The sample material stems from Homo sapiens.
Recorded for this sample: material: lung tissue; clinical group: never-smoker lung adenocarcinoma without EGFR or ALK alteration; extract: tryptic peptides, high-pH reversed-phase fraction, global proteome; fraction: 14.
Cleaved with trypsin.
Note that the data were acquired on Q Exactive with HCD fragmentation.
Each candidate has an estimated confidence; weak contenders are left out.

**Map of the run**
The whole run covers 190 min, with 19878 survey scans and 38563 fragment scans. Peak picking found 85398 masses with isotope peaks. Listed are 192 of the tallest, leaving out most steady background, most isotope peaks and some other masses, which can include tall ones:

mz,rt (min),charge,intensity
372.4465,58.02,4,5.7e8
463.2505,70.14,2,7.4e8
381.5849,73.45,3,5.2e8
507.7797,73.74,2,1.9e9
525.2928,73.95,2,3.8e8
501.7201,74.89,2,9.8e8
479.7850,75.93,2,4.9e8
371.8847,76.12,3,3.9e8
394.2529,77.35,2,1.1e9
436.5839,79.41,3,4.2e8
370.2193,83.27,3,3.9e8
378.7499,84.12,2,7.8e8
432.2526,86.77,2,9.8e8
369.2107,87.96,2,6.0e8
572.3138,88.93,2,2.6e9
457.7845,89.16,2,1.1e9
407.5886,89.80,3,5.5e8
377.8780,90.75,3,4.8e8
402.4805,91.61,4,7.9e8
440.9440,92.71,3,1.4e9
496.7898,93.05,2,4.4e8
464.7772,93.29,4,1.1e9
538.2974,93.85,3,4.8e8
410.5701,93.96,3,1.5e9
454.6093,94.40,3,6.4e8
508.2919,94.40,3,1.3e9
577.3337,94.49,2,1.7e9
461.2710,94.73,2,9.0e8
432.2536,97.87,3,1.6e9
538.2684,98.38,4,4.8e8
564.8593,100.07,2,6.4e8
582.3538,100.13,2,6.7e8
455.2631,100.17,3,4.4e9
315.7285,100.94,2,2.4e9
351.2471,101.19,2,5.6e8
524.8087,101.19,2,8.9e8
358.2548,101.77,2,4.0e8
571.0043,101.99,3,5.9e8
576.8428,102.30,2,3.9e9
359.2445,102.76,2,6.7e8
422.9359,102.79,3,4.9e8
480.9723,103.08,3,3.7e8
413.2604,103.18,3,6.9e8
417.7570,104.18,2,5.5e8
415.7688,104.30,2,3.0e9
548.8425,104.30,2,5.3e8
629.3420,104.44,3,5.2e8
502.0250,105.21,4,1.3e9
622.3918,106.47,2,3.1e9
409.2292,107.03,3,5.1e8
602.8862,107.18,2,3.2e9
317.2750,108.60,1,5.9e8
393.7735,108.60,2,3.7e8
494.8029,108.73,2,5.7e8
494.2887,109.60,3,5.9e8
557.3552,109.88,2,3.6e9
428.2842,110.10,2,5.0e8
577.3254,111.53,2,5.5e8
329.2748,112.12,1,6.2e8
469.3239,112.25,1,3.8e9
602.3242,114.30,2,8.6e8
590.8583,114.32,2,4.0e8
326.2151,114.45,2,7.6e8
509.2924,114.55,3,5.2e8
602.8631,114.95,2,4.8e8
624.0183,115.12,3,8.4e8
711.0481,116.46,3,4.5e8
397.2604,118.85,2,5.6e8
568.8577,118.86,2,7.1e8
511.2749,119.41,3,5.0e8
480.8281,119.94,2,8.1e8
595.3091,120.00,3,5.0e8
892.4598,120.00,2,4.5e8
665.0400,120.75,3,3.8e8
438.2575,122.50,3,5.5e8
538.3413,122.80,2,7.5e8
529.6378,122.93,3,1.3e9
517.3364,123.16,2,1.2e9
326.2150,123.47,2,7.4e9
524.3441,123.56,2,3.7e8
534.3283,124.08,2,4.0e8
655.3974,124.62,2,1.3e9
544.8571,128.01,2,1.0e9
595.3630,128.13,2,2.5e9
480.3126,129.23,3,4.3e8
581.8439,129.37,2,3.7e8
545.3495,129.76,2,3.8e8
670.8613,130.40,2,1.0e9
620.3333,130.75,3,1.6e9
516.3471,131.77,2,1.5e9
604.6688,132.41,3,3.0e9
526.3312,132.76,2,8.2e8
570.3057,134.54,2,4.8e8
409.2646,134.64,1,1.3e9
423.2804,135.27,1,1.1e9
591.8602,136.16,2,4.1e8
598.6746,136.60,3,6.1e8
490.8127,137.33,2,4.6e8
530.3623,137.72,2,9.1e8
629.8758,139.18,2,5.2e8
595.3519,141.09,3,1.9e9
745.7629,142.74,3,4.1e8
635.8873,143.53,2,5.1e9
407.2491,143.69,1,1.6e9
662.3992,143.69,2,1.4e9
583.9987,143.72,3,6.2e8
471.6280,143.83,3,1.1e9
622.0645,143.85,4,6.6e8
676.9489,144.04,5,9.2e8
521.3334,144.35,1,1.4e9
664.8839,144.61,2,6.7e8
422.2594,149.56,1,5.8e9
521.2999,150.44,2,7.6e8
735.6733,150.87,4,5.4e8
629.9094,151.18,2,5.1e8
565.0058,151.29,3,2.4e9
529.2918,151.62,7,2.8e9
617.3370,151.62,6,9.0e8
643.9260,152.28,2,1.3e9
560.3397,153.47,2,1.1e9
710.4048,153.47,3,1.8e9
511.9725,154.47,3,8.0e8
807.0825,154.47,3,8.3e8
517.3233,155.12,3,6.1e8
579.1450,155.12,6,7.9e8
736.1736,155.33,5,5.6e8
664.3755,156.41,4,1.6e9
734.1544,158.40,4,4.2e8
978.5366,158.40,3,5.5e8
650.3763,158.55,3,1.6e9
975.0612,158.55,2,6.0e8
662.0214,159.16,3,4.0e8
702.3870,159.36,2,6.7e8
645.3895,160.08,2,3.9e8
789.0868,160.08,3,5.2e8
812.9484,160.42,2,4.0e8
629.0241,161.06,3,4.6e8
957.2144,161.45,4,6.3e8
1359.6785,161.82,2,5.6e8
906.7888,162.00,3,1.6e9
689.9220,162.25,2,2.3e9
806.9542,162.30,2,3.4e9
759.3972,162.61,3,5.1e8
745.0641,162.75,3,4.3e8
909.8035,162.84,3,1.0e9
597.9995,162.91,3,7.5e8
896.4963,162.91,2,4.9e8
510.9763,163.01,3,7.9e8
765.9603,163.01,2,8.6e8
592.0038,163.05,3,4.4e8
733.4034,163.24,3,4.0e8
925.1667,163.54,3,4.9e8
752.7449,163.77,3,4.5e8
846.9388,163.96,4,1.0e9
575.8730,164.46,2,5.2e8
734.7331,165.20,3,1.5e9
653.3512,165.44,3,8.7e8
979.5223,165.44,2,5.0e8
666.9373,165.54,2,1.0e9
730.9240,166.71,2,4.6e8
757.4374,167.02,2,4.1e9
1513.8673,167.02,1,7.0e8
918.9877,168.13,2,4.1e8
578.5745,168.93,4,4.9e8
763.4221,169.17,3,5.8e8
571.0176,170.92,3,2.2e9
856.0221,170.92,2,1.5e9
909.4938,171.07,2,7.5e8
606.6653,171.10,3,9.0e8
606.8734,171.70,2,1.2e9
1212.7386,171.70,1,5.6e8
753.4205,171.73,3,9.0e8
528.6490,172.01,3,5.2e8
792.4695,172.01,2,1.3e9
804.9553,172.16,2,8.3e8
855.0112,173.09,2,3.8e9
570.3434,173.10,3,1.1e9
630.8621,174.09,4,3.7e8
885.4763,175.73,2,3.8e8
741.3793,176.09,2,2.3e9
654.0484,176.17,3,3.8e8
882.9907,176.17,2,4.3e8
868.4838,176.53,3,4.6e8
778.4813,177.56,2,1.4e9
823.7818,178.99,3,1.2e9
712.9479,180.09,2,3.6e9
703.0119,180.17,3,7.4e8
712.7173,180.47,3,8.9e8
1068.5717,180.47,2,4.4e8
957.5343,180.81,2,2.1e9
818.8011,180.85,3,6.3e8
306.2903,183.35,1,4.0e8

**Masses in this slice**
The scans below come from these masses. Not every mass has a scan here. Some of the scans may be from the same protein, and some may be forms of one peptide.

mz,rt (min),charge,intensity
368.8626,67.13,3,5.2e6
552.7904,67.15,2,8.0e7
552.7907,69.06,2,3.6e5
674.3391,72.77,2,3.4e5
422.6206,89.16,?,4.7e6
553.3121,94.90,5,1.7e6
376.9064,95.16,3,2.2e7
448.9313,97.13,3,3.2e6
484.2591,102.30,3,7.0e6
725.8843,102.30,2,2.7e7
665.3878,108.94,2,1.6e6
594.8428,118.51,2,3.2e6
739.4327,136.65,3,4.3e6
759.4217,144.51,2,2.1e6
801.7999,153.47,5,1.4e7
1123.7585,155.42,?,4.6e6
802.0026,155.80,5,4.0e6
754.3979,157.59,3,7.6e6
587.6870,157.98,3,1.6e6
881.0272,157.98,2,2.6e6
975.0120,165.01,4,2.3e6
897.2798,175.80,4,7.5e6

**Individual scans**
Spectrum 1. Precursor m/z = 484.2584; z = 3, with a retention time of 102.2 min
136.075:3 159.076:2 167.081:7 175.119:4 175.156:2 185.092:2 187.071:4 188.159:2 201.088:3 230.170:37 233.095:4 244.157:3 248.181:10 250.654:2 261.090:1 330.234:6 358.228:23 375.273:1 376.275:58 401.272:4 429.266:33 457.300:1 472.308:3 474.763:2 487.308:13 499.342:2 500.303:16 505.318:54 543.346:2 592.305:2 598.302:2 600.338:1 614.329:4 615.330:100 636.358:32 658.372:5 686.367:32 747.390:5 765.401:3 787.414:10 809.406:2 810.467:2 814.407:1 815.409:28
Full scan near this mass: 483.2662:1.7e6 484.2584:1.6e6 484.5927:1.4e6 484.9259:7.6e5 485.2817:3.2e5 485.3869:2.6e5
Best match: [TMT6plex]-QAADAEMEK[TMT6plex] [99%]
Source protein: Plectin (PLEC, Q15149)
Peaks accounted for: b(4) (615.330) | y(1) (376.275) | y(2) (505.318) | intact tag (230.170) | b(2) (429.266) | b(5) (686.367) | y(3) (636.358) | b(6) (815.409) | b(1) (358.228) | b(3) (500.303) | y(2)-H2O (487.308) | a(6) (787.414) | a(1) (330.234) | y(4)-H2O (747.390) | a(5) (658.372) | internal-EM-CO (233.095) | internal-AD (187.071) | a(2) (401.272) | y(2)-H2O²⁺ (244.157) | internal-AE (201.088) | a(3) (472.308) | y(4) (765.401) | internal-AD-CO (159.076) | b(4)-NH3 (598.302) | internal-EM (261.090)

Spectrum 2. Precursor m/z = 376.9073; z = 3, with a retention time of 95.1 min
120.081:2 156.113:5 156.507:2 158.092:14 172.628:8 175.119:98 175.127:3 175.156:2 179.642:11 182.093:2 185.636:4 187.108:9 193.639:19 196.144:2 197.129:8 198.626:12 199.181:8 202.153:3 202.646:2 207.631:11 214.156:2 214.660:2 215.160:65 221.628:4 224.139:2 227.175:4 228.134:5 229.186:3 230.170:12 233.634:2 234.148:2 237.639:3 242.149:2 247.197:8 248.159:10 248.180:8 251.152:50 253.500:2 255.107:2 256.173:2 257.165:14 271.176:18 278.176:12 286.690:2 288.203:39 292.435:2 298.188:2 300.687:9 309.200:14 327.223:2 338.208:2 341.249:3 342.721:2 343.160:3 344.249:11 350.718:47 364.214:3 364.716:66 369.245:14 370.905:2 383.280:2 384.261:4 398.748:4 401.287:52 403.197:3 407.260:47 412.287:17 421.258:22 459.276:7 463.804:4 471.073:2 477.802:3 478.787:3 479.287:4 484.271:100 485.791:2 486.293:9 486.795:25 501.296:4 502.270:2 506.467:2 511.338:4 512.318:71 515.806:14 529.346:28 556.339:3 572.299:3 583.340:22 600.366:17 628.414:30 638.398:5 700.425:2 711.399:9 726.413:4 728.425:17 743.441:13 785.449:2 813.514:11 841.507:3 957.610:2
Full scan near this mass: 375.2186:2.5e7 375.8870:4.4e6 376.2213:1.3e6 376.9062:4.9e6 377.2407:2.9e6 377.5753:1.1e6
Best match: [TMT6plex]-RDVQLIR [99%]
Source protein: Plectin (PLEC, Q15149)
Peaks accounted for: b(2)-NH3 (484.271) | y(1) (175.119) | y(4)-NH3 (512.318) | b(4)²⁺ (364.716) | y(3) (401.287) | b(2)²⁺ (251.152) | y(2) (288.203) | y(5) (628.414) | y(4) (529.346) | b(3)-NH3 (583.340) | b(5)²⁺ (421.258) | b(1)²⁺ (193.639) | y(2)-NH3 (271.176) | b(4) (728.425) | b(3) (600.366) | y(1)-NH3 (158.092) | y(6) (743.441) | intact tag (230.170) | a(5) (813.514) | b(4)-NH3 (711.399) | b(3)²⁺ (300.687) | internal-LI-CO (199.181) | internal-VQ (228.134) | y(4)-H2O (511.338) | y(3)-NH3 (384.261) | y(6)-NH3 (726.413) | b(2) (501.296) | internal-LI (227.175) | b(6)²⁺ (477.802) | internal-DVQ (343.160) | b(5) (841.507) | a(4) (700.425) | b(2)-H2O²⁺ (242.149) | parent-H2O³⁺ (370.905)

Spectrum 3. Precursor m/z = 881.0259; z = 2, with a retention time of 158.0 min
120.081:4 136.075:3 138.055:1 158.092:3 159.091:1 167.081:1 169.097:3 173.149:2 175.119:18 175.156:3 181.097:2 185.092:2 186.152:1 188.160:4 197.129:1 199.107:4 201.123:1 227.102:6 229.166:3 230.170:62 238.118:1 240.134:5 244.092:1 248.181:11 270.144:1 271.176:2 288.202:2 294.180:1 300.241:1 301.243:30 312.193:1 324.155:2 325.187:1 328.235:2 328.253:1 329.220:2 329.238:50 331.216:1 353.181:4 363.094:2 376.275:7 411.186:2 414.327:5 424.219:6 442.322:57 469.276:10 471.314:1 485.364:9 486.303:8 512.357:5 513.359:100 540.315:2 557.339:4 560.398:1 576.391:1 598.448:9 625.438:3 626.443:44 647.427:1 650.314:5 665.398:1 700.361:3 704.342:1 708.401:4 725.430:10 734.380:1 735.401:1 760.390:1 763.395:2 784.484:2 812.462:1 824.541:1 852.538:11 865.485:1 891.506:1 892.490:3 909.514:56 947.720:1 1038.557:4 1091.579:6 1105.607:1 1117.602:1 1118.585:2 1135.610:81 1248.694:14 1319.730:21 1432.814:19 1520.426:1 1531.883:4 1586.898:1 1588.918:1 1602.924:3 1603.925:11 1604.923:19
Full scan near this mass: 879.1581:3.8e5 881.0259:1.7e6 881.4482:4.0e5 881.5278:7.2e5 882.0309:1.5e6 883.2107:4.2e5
Best match: [TMT6plex]-VLALPEPSPAAPTLR [99%]
Source protein: Plectin (PLEC, Q15149)
Peaks accounted for: b(3) (513.359) | y(11) (1135.610) | intact tag (230.170) | b(2) (442.322) | y(9) (909.514) | b(1) (329.238) | b(4) (626.443) | a(1) (301.243) | y(13) (1319.730) | y(14) (1432.814) | y(1) (175.119) | y(12) (1248.694) | b(6) (852.538) | y(7) (725.430) | y(4)-NH3 (469.276) | a(4) (598.448) | a(3) (485.364) | y(4) (486.303) | internal-PSPAA (424.219) | internal-PE (227.102) | a(2) (414.327) | internal-PAA (240.134) | internal-PT (199.107) | internal-PSPA (353.181) | y(7)-NH3 (708.401) | y(5) (557.339) | y(10) (1038.557) | y(9)-NH3 (892.490) | internal-PA (169.097) | y(1)-NH3 (158.092) | internal-PEP (324.155) | y(2) (288.202) | internal-PS (185.092) | y(2)-NH3 (271.176) | y(5)-NH3 (540.315) | internal-PT-H2O (181.097) | internal-PEPS (411.186) | y(11)-NH3 (1118.585) | internal-PTL-H2O (294.180) | a(6) (824.541) | y(9)-H2O (891.506) | y(11)-H2O (1117.602) | internal-APT (270.144) | internal-PTL (312.193) | internal-PS-H2O (167.081) | y(8) (812.462)

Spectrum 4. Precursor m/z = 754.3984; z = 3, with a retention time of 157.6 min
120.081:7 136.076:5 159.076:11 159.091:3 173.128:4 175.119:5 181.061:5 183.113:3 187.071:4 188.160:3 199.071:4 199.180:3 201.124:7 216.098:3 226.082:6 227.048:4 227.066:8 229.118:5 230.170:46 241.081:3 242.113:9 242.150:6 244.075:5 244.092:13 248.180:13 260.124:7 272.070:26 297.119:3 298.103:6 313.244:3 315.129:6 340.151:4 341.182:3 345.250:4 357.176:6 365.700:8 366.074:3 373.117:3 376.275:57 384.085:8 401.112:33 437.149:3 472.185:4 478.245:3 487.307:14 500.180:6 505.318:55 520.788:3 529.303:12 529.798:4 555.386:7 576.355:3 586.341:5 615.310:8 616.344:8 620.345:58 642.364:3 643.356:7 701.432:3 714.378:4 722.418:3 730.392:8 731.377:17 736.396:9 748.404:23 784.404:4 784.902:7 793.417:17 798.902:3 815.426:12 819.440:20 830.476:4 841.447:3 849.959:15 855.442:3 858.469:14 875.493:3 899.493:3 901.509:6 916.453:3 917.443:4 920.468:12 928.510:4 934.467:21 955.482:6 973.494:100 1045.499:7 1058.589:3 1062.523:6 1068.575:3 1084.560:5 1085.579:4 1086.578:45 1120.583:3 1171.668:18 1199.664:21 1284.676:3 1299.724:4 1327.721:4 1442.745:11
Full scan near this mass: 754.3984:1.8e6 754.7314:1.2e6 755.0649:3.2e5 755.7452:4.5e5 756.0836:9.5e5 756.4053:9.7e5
Best match: SATVTRLEDLLQDAQDEK[TMT6plex] [99%]
Source protein: Plectin (PLEC, Q15149)
Peaks accounted for: b(9) (973.494) | y(3) (620.345) | y(1) (376.275) | y(2) (505.318) | intact tag (230.170) | b(10) (1086.578) | y(4) (748.404) | b(11) (1199.664) | y(6) (934.467) | y(5) (819.440) | a(11) (1171.668) | y(4)-NH3 (731.377) | y(2)-H2O (487.307) | b(8) (858.469) | internal-QD (244.092) | b(13) (1442.745) | b(2) (159.076) | b(3)-H2O (242.113) | y(4)-H2O (730.392) | b(6) (616.344) | y(4)-H2O²⁺ (365.700) | internal-TV (201.124) | b(3) (260.124) | y(7)-NH3 (1045.499) | internal-LQD (357.176) | b(9)-H2O (955.482) | y(7) (1062.523) | internal-LQ (242.150) | internal-QDA (315.129) | internal-DL (229.118) | internal-DA (187.071) | y(6)-NH3 (917.443) | b(12) (1327.721) | a(8) (830.476) | internal-TV-CO (173.128) | a(12) (1299.724) | b(9)-H2O²⁺ (478.245) | y(6)-H2O (916.453) | b(4)-H2O (341.182) | b(8)-NH3 (841.447) | internal-QD-CO (216.098) | internal-TV-H2O (183.113) | b(10)-H2O (1068.575) | a(10) (1058.589)

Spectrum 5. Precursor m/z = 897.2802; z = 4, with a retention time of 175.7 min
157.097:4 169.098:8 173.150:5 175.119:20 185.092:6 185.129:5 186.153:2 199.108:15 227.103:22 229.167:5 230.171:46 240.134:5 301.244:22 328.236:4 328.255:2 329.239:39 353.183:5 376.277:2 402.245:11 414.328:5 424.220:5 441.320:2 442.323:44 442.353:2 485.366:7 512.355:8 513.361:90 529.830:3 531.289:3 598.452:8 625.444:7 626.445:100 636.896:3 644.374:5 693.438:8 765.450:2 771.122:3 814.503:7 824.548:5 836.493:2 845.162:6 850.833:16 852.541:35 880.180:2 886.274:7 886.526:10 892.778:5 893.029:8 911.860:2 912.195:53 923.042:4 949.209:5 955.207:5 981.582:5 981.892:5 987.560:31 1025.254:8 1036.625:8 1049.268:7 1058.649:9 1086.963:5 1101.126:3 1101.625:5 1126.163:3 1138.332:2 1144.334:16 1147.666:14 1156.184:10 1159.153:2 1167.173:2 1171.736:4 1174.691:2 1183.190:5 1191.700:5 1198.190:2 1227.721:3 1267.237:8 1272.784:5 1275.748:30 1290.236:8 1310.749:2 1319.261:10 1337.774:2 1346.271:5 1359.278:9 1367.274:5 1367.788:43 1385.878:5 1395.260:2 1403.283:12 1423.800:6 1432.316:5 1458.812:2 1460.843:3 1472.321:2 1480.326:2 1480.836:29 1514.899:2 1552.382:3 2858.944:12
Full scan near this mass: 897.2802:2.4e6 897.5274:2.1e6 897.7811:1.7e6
Relative to scan 3, this peptide measures about 1825.05 Da heavier. Recurring here: that scan's b(1), b(2), b(3), b(4), b(6) and y(1).
Best match: [TMT6plex]-VLALPEPSPAAPTLRSELELTLGK[TMT6plex]LEQVR [99%]
Source protein: Plectin (PLEC, Q15149)
Peaks accounted for: b(4) (626.445) | b(3) (513.361) | y(23)³⁺ (912.195) | intact tag (230.171) | b(2) (442.323) | y(23)²⁺ (1367.788) | b(1) (329.239) | b(6) (852.541) | y(25)³⁺ (987.560) | b(11) (1275.748) | y(25)²⁺ (1480.836) | a(1) (301.244) | internal-PE (227.103) | y(1) (175.119) | y(21)³⁺ (850.833) | internal-PT (199.108) | y(18)-NH3²⁺ (1147.666) | y(3) (402.245) | y(18)²⁺ (1156.184) | y(22)²⁺ (1319.261) | y(7) (1058.649) | y(23)-NH3²⁺ (1359.278) | y(10)²⁺ (693.438) | internal-PA (169.098) | a(4) (598.452) | b(8) (1036.625) | y(26)³⁺ (1025.254) | y(21)-NH3²⁺ (1267.237) | parent-NH3⁴⁺ (893.029) | y(12)²⁺ (814.503) | a(3) (485.366) | internal-PS (185.092) | y(24)-NH3²⁺ (1423.800) | y(5) (644.374) | parent-H2O⁴⁺ (892.778) | y(19)²⁺ (1191.700) | internal-LA (185.129) | internal-PSPA (353.183) | y(10) (1385.878) | a(6) (824.548) | b(24)³⁺ (981.582) | y(19)-NH3²⁺ (1183.190) | y(24)³⁺ (955.207) | a(2) (414.328) | internal-PSPAA (424.220) | b(19)²⁺ isotope (1101.625) | y(9) (1272.784) | internal-PAA (240.134) | y(24)²⁺ (1432.316) | y(8) (1171.736) | internal-PS-CO (157.097) | y(7)²⁺ (529.830) | b(19)²⁺ (1101.126) | y(9)²⁺ (636.896) | y(18)³⁺ (771.122) | y(4) (531.289) | y(25)-NH3²⁺ (1472.321) | y(11) (1514.899) | y(22)-NH3²⁺ (1310.749)

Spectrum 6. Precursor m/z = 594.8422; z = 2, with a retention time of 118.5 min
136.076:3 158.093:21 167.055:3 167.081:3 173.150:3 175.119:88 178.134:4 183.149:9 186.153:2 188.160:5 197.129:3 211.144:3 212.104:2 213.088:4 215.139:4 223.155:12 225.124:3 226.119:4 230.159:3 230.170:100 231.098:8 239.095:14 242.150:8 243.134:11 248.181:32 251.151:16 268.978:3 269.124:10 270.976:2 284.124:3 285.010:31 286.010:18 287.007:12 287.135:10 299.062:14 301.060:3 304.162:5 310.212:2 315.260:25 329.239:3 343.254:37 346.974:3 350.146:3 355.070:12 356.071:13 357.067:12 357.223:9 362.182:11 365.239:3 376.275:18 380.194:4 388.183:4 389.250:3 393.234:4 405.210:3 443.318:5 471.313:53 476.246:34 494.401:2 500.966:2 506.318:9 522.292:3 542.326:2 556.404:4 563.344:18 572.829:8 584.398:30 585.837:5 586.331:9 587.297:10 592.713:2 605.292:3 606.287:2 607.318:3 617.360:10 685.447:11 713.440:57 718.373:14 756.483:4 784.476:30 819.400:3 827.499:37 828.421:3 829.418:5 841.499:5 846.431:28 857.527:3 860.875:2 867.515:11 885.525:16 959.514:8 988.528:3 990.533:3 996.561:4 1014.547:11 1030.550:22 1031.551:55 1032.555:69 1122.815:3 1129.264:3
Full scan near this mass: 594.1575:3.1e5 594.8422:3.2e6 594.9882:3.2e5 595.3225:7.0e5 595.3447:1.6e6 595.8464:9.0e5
Best match: [TMT6plex]-LQLEATER [99%]
Source protein: Plectin (PLEC, Q15149)
Peaks accounted for: intact tag (230.170) | y(1) (175.119) | b(4) (713.440) | b(2) (471.313) | b(1) (343.254) | y(4) (476.246) | b(3) (584.398) | b(5) (784.476) | y(7) (846.431) | a(1) (315.260) | y(1)-NH3 (158.093) | b(6) (885.525) | y(6) (718.373) | b(6)-H2O (867.515) | a(4) (685.447) | internal-LE (243.134) | y(2)-NH3 (287.135) | parent-NH3²⁺ (586.331) | internal-QL (242.150) | internal-TE (231.098) | y(2) (304.162) | parent-H2O²⁺ (585.837) | a(2) (443.318) | a(3) (556.404) | a(5) (756.483) | internal-LE-CO (215.139) | b(7)-H2O (996.561) | y(3)-NH3 (388.183) | internal-TE-H2O (213.088) | y(5) (605.292) | a(6) (857.527) | y(3) (405.210) | internal-LE-H2O (225.124) | y(7)-H2O (828.421)

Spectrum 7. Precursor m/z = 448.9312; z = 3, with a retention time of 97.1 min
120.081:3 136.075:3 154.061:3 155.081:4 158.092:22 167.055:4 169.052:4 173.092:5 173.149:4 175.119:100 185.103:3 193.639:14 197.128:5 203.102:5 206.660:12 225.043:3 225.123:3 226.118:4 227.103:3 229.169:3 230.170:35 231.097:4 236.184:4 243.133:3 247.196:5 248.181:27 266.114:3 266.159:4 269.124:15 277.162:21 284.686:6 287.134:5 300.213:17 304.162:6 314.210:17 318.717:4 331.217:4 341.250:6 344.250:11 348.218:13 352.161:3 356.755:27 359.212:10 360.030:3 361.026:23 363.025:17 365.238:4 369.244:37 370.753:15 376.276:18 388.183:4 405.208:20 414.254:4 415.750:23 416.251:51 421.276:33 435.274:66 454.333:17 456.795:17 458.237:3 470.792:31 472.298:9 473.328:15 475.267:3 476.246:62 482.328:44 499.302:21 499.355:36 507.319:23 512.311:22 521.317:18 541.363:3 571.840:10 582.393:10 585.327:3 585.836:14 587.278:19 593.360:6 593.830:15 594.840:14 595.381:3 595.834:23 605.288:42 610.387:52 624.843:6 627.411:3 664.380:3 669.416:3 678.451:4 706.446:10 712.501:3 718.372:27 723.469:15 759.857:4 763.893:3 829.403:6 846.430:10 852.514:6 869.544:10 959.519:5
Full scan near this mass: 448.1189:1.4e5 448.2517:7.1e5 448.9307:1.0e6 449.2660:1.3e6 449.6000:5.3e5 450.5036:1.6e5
Against scan 6, this peptide measures about 156.10 Da heavier. Recurring here: that scan's y(1), y(2), y(3), y(4), y(5), y(6) and y(7). Moved by the same mass: scan 6's b(1) to 499.355 (b(2) here), b(2) to 627.411 (b(3) here), b(4) to 869.544 (b(5) here).
Best match: [TMT6plex]-RLQLEATER [99%]
Source protein: Plectin (PLEC, Q15149)
Peaks accounted for: y(1) (175.119) | b(5)²⁺ (435.274) | y(4) (476.246) | b(3)-NH3 (610.387) | b(2)-NH3 (482.328) | y(5) (605.288) | b(2) (499.355) | intact tag (230.170) | b(6)²⁺ (470.792) | y(6) (718.372) | y(1)-NH3 (158.092) | b(7)-H2O²⁺ (512.311) | y(3) (405.208) | y(5)-H2O (587.278) | b(7)²⁺ (521.317) | b(3)²⁺ (314.210) | b(4)²⁺ (370.753) | b(4)-NH3 (723.469) | b(8)²⁺ (585.836) | b(1)²⁺ (193.639) | y(7) (846.430) | b(5) (869.544) | y(2) (304.162) | b(5)-NH3 (852.514) | y(7)-NH3 (829.403) | y(2)-NH3 (287.134) | y(8) (959.519) | internal-TE-CO (203.102) | internal-AT (173.092) | internal-TE (231.097) | y(3)-NH3 (388.183) | internal-AT-H2O (155.081) | b(3) (627.411) | internal-LE (243.133) | y(4)-H2O (458.237) | internal-LE-H2O (225.123)

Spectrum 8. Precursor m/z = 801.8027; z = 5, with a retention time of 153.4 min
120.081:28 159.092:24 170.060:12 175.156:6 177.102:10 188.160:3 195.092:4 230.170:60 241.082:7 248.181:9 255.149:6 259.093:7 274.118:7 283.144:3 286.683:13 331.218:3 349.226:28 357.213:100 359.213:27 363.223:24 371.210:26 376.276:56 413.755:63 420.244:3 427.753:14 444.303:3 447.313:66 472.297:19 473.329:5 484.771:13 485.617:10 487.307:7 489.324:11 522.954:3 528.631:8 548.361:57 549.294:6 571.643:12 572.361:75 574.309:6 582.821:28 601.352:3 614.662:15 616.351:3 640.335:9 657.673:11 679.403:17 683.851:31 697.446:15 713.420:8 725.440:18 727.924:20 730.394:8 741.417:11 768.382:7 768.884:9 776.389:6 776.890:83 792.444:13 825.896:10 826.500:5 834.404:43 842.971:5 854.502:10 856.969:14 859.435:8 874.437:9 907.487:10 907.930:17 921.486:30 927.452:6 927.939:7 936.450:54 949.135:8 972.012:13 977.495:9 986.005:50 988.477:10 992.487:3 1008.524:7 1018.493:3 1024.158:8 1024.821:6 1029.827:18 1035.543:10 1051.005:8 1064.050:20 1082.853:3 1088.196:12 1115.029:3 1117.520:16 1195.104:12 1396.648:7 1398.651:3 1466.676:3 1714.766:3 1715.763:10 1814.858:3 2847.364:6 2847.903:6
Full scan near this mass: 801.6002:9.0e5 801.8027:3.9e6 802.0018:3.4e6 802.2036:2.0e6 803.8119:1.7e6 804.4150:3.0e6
Best match: [TMT6plex]-ELM[Oxidation]WLNEK[TMT6plex]EEEEVGFDWSDRNTNMTAK[TMT6plex] [90%]
Source protein: Plectin (PLEC, Q15149)
Peaks accounted for: y(11)²⁺ (776.890) | y(2) (447.313) | intact tag (230.170) | y(3) (548.361) | y(1) (376.276) | y(14)²⁺ (936.450) | y(12)²⁺ (834.404) | y(10)²⁺ (683.851) | y(8)²⁺ (582.821) | Imm-F (120.081) | b(1) (359.213) | Imm-W (159.092) | b(2) (472.297) | y(22)³⁺ (1029.827) | y(4) (679.403) | y(13)²⁺ (907.930) | b(4)-CH4SO (741.417) | b(5)-CH4SO (854.502) | y(12)-NH3²⁺ (825.896) | y(9)²⁺ (640.335) | y(11)-NH3²⁺ isotope (768.884) | internal-NEK[TMT6plex]E (730.394) | y(14)-NH3²⁺ (927.939) | y(11)-NH3²⁺ (768.382) | y(14)-H2O²⁺ (927.452) | y(8)-NH3²⁺ (574.309) | internal-NEK[TMT6plex] (601.352) | internal-EK[TMT6plex]E (616.351) | a(2) (444.303) | y(13) (1814.858) | y(17)²⁺ (1115.029) | a(1) (331.218)

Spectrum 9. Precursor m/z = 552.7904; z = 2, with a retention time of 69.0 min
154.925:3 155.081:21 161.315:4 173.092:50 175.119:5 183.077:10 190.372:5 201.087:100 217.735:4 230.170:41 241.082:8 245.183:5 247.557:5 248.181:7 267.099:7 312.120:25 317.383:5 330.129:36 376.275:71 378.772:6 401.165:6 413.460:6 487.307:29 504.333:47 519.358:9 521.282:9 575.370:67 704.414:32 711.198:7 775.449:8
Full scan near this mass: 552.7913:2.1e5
Best match: AEEAEAQK[TMT6plex] [99%]
Source protein: Plectin (PLEC, Q15149)
Peaks accounted for: b(2) (201.087) | y(1) (376.275) | y(3) (575.370) | a(2) (173.092) | y(2) (504.333) | intact tag (230.170) | b(3) (330.129) | y(4) (704.414) | y(2)-NH3 (487.307) | b(3)-H2O (312.120) | b(2)-H2O (183.077) | y(5) (775.449) | b(4) (401.165)

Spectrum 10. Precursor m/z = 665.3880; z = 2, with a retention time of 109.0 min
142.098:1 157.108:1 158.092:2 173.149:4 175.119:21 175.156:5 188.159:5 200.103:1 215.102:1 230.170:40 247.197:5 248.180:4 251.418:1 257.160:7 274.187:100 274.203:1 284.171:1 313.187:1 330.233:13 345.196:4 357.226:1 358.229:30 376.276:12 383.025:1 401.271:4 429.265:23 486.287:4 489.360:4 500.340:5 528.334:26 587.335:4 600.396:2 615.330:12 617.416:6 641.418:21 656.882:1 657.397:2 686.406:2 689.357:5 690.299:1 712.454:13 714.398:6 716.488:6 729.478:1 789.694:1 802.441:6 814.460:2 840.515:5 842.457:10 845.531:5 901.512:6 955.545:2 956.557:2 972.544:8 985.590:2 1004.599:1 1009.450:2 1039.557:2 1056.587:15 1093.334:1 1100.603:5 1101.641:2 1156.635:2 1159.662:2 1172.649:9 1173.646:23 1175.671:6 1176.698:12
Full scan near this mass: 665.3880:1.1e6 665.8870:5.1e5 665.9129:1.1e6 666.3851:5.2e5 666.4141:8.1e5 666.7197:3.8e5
Best match: [TMT6plex]-QAVLAQTDVR [99%]
Source protein: Plectin (PLEC, Q15149)
Peaks accounted for: y(2) (274.187) | intact tag (230.170) | b(1) (358.229) | b(3) (528.334) | b(2) (429.265) | y(1) (175.119) | b(4) (641.418) | b(8) (1056.587) | a(1) (330.233) | b(5) (712.454) | y(9) (972.544) | y(2)-NH3 (257.160) | y(7) (802.441) | y(8) (901.512) | b(6) (840.515) | a(3) (500.340) | y(6) (689.357) | a(2) (401.271) | y(1)-NH3 (158.092) | b(8)-NH3 (1039.557) | internal-LAQ (313.187) | internal-AQ (200.103) | internal-DV (215.102) | y(1)-H2O (157.108)

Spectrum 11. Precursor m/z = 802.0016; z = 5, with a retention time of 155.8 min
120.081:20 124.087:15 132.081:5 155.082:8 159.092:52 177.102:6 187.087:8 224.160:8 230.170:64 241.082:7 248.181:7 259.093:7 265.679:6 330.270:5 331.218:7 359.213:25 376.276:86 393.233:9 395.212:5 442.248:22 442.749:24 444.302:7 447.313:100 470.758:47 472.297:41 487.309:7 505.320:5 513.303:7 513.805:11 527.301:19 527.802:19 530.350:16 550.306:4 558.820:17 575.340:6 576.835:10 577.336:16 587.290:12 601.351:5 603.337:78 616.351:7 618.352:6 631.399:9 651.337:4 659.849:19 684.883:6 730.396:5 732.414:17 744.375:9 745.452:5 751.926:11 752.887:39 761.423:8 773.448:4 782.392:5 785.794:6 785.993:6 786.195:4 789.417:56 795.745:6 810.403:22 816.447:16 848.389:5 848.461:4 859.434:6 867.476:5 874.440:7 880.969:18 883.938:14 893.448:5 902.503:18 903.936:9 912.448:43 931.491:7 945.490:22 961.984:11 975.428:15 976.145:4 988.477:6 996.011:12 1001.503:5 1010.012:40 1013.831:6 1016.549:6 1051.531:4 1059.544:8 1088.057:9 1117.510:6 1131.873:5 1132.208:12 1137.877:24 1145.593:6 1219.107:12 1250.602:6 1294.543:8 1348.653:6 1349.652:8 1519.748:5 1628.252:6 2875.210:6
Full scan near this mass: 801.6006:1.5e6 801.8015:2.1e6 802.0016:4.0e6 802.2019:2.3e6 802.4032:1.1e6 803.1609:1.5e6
Best match: [TMT6plex]-ELMWLNEK[TMT6plex]EEEEVGFDWSDRNTNM[Oxidation]TAK[TMT6plex] picked at isotope +1 [90%]; or [TMT6plex]-ELMWLNEK[TMT6plex]EEEEVGFDW[Oxidation]SDRNTNMTAK[TMT6plex] picked at isotope +1 [5%]
These differ only in where the modification sits.
Source protein: Plectin (PLEC, Q15149)
Peaks accounted for (top candidate): y(2) (447.313) | y(1) (376.276) | b(3) (603.337) | intact tag (230.170) | b(4) (789.417) | Imm-W (159.092) | b(2) (472.297) | b(12)²⁺ (1010.012) | b(1) (359.213) | b(11)²⁺ (945.490) | Imm-F (120.081) | b(10)²⁺ (880.969) | b(5) (902.503) | b(9)²⁺ (816.447) | y(3)-H2O (530.350) | b(16)²⁺ (1219.107) | b(8)²⁺ (751.926) | y(4)-CH4SO (631.399) | b(14)²⁺ (1088.057) | y(2)²⁺ (224.160) | a(4) (761.423) | b(13)²⁺ (1059.544) | a(1) (331.218) | internal-EE (259.093) | internal-EK[TMT6plex] (487.309) | internal-EE-H2O (241.082) | internal-EK[TMT6plex]E (616.351) | a(2) (444.302) | b(7) (1145.593) | b(6) (1016.549) | a(3) (575.340) | y(3)-H2O²⁺ (265.679) | b(12)-NH3²⁺ (1001.503) | internal-NEK[TMT6plex] (601.351) | internal-NEK[TMT6plex]E (730.396)

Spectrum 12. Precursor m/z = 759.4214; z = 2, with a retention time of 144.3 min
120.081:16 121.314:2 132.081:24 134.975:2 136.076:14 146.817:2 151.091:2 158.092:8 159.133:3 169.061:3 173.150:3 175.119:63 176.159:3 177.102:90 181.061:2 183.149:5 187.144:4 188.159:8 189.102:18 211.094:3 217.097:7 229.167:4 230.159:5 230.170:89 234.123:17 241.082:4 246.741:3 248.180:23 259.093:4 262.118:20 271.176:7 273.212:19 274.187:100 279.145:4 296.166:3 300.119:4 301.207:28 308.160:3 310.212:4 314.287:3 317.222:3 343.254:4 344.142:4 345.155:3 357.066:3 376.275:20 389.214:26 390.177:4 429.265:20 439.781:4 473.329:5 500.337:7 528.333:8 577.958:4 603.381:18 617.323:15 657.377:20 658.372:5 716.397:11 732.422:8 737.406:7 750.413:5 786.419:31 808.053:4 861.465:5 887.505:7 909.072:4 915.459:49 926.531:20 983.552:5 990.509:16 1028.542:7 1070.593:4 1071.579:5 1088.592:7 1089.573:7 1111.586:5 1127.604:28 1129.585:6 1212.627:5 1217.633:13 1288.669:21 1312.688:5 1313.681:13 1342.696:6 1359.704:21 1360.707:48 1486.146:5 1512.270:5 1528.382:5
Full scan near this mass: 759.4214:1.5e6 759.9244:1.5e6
Best match: [TMT6plex]-AQVEQ[Deamidated]ELTTLR [99%]
Source protein: Plectin (PLEC, Q15149)
Peaks accounted for: intact tag (230.170) | y(1) (175.119) | b(6) (915.459) | b(5) (786.419) | b(1) (301.207) | b(2) (429.265) | b(4) (657.377) | a(1) (273.212) | y(5) (603.381) | y(8) (990.509) | y(10) (1217.633) | y(1)-NH3 (158.092) | b(3) (528.333) | y(6) (732.422) | y(9) (1089.573) | a(3) (500.337) | y(2)-NH3 (271.176) | b(7) (1028.542) | b(8) (1129.585) | y(7) (861.465) | b(9)-H2O (1212.627) | b(8)-H2O (1111.586) | parent-H2O²⁺ (750.413)

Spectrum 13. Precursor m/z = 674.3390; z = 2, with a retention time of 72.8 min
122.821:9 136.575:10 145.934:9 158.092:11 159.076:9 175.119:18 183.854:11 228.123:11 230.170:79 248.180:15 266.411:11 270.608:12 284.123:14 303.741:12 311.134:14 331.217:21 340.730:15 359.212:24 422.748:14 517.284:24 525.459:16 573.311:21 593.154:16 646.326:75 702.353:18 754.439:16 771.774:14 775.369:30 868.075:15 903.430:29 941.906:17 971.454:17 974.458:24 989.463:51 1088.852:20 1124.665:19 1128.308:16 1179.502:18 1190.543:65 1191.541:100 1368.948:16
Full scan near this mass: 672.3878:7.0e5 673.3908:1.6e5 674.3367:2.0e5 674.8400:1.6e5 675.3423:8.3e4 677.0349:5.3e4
Best match: [TMT6plex]-Q[Deamidated]SAEEQAQAR [99%]
Source protein: Plectin (PLEC, Q15149)
Peaks accounted for: intact tag (230.170) | b(4) (646.326) | y(9) (989.463) | b(5) (775.369) | b(6) (903.430) | b(7) (974.458) | b(1) (359.212) | b(3) (517.284) | y(5) (573.311) | a(1) (331.217) | y(6) (702.353) | y(1) (175.119) | y(9)-H2O (971.454) | y(1)-NH3 (158.092)

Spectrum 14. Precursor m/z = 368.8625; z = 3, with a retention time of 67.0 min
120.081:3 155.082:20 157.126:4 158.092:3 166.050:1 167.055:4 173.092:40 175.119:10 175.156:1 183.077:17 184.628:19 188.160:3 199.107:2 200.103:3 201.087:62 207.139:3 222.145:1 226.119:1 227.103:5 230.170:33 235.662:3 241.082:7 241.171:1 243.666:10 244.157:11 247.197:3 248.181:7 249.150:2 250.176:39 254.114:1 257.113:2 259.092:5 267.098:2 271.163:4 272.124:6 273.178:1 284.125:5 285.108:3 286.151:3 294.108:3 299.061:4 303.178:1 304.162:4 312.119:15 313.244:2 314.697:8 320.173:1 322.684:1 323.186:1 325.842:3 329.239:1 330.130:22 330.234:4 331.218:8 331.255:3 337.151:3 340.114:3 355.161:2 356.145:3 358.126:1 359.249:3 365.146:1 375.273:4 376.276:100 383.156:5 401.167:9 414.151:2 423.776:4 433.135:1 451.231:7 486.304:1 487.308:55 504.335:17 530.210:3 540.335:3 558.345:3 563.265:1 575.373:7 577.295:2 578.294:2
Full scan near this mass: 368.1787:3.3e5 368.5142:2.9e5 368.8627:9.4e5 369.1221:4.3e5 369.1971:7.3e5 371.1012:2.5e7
Same neutral mass as scan 9, in a different charge state, but 2 min earlier. Shared peaks include scan 9's b(2), b(3), b(4), y(1), y(2) and y(3).
Best match: AEEAEAQK[TMT6plex] [99%]
Source protein: Plectin (PLEC, Q15149)
Peaks accounted for: y(1) (376.276) | b(2) (201.087) | y(2)-NH3 (487.308) | a(2) (173.092) | intact tag (230.170) | b(3) (330.130) | b(2)-H2O (183.077) | y(2) (504.335) | b(3)-H2O (312.119) | y(2)-NH3²⁺ (244.157) | b(4) (401.167) | y(3) (575.373) | internal-EE-H2O (241.082) | internal-AEA (272.124) | b(4)-H2O (383.156) | internal-EE (259.092) | y(1)-NH3 (359.249) | y(3)-NH3 (558.345) | b(5) (530.210) | internal-AQ (200.103) | internal-AEA-H2O (254.114)

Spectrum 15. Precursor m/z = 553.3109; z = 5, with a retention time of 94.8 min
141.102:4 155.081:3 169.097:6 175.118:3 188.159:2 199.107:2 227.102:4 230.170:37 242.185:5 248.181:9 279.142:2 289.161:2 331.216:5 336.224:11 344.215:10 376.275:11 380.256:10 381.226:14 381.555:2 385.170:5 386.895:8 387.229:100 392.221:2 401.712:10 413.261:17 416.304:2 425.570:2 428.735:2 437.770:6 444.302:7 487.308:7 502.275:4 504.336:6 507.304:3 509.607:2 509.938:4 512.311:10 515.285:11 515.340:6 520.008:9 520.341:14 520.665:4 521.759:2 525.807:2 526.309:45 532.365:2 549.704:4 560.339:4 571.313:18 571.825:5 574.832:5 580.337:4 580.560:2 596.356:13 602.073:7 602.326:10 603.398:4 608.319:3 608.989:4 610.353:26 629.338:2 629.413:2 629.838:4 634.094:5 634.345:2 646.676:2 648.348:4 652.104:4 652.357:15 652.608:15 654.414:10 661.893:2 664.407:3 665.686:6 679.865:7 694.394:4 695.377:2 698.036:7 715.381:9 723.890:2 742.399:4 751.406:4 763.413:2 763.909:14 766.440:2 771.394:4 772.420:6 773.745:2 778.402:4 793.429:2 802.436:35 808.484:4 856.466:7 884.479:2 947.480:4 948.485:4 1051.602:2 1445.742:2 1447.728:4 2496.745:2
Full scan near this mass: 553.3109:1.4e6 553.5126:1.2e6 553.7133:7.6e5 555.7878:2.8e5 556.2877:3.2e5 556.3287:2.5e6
Best match: [TMT6plex]-TLARPGPEPAPATDERDRVQK[TMT6plex] [99%]
Source protein: Plectin (PLEC, Q15149)
Peaks accounted for: y(7)³⁺ (387.229) | b(8)²⁺ (526.309) | intact tag (230.170) | b(14)²⁺ (802.436) | b(10)²⁺ (610.353) | y(13)³⁺ (571.313) | b(6)²⁺ (413.261) | y(11)-NH3²⁺ (763.909) | y(11)³⁺ (515.285) | b(4)²⁺ (336.224) | y(1) (376.275) | y(6)³⁺ (344.215) | b(4)-NH3 (654.414) | y(4)²⁺ (380.256) | y(10)-NH3²⁺ (715.381) | y(13)²⁺ (856.466) | y(17)³⁺ (698.036) | y(9)-NH3²⁺ (679.865) | b(2) (444.302) | y(2)-NH3 (487.308) | y(16)³⁺ (665.686) | internal-PA (169.097) | b(3) (515.340) | y(11)²⁺ (772.420) | y(2) (504.336) | y(5)²⁺ (437.770) | y(7)-NH3²⁺ (571.825) | b(9)²⁺ (574.832) | b(1) (331.216) | internal-PATD (385.170) | internal-PA-CO (141.102) | y(7)²⁺ (580.337) | y(3) (603.398) | b(12)²⁺ (694.394) | parent-H2O⁵⁺ (549.704) | internal-PE (227.102) | b(6)-NH3 (808.484) | y(6)-NH3²⁺ (507.304) | internal-PG (155.081) | a(2) (416.304) | b(8) (1051.602) | y(15)³⁺ (646.676) | y(8)-NH3²⁺ (629.338) | y(11)-H2O²⁺ (763.413) | y(10)²⁺ (723.890) | y(8)³⁺ (425.570) | b(14)-H2O²⁺ (793.429) | internal-PE-CO (199.107) | y(19)³⁺ (773.745)

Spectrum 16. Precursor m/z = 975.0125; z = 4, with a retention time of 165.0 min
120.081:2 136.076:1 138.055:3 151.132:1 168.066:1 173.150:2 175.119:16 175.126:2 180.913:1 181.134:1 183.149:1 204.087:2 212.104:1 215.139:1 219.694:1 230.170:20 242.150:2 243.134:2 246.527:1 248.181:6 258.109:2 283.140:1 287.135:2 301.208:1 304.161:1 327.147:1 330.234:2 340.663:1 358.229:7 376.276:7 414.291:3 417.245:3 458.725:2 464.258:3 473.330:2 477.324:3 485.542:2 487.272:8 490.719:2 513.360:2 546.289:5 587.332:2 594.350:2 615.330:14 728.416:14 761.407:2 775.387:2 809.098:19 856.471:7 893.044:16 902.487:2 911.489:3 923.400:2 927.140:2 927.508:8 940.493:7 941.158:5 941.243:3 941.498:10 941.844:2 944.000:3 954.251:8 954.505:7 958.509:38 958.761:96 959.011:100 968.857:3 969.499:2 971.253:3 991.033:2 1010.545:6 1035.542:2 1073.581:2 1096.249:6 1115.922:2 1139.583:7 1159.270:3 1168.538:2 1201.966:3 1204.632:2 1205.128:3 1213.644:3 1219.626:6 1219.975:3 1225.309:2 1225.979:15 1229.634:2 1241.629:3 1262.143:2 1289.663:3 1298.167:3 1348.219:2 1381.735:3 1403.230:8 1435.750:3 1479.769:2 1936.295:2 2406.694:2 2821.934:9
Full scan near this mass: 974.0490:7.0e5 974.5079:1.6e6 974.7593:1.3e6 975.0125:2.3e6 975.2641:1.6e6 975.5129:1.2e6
Best match: [TMT6plex]-QEQIQAM[Oxidation]PLADSQAVREQLRQEQALLEEIER picked at isotope +2 [80%]; or [TMT6plex]-QEQIQAMP[Oxidation]LADSQAVREQLRQEQALLEEIER picked at isotope +2 [5%]
These differ only in where the modification sits.
Source protein: Plectin (PLEC, Q15149)
Peaks accounted for (top candidate): parent-CH4SO⁴⁺ 2nd isotope (959.011) | parent-CH4SO⁴⁺ isotope (958.761) | parent-CH4SO⁴⁺ (958.509) | intact tag (230.170) | y(20)³⁺ (809.098) | y(1) (175.119) | b(3) (615.330) | b(4) (728.416) | y(24)³⁺ isotope (941.498) | b(6) (927.508) | b(2) (487.272) | b(1) (358.229) | b(5) (856.471) | b(7)-CH4SO (1010.545) | y(4) (546.289) | y(24)³⁺ (941.158) | y(20)-NH3²⁺ isotope (1205.128) | y(3) (417.245) | y(21)-NH3²⁺ (1262.143) | a(1) (330.234) | y(10) (1229.634) | y(20)-NH3²⁺ (1204.632) | a(3) (587.332) | y(2)-NH3 (287.135) | y(2) (304.161)

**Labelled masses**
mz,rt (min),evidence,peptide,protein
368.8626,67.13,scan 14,AEEAEAQK[TMT6plex],PLEC
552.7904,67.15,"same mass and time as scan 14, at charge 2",AEEAEAQK[TMT6plex],PLEC
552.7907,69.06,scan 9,AEEAEAQK[TMT6plex],PLEC
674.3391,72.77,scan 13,[TMT6plex]-Q[Deamidated]SAEEQAQAR,PLEC
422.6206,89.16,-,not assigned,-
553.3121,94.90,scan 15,[TMT6plex]-TLARPGPEPAPATDERDRVQK[TMT6plex],PLEC
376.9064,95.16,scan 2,[TMT6plex]-RDVQLIR,PLEC
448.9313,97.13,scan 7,[TMT6plex]-RLQLEATER,PLEC
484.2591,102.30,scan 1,[TMT6plex]-QAADAEMEK[TMT6plex],PLEC
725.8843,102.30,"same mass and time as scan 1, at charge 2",[TMT6plex]-QAADAEMEK[TMT6plex],PLEC
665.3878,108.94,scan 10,[TMT6plex]-QAVLAQTDVR,PLEC
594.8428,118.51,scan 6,[TMT6plex]-LQLEATER,PLEC
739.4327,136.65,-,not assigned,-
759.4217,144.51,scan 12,[TMT6plex]-AQVEQ[Deamidated]ELTTLR,PLEC
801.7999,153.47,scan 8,[TMT6plex]-ELM[Oxidation]WLNEK[TMT6plex]EEEEVGFDWSDRNTNMTAK[TMT6plex],PLEC
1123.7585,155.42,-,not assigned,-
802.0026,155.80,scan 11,[TMT6plex]-ELMWLNEK[TMT6plex]EEEEVGFDWSDRNTNM[Oxidation]TAK[TMT6plex] picked at isotope +1 (site uncertain),PLEC
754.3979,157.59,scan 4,SATVTRLEDLLQDAQDEK[TMT6plex],PLEC
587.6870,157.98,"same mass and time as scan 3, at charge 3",[TMT6plex]-VLALPEPSPAAPTLR,PLEC
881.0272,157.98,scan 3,[TMT6plex]-VLALPEPSPAAPTLR,PLEC
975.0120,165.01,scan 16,[TMT6plex]-QEQIQAM[Oxidation]PLADSQAVREQLRQEQALLEEIER picked at isotope +2 (site uncertain),PLEC
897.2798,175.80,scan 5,[TMT6plex]-VLALPEPSPAAPTLRSELELTLGK[TMT6plex]LEQVR,PLEC

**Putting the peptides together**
- Scans 1, 2, 3, 4, 5, 6, 7, 8, 9, 10, 11, 12, 13, 14, 15 and 16: 14 peptides of Plectin (PLEC, Q15149). These scans cover residues 162-182, 765-791, 891-908, 1038-1044, 1187-1215, 1326-1335, 1367-1397, 1595-1603, 1619-1626, 2256-2265, 2298-2306 and 2319-2329 of its 4684 residues.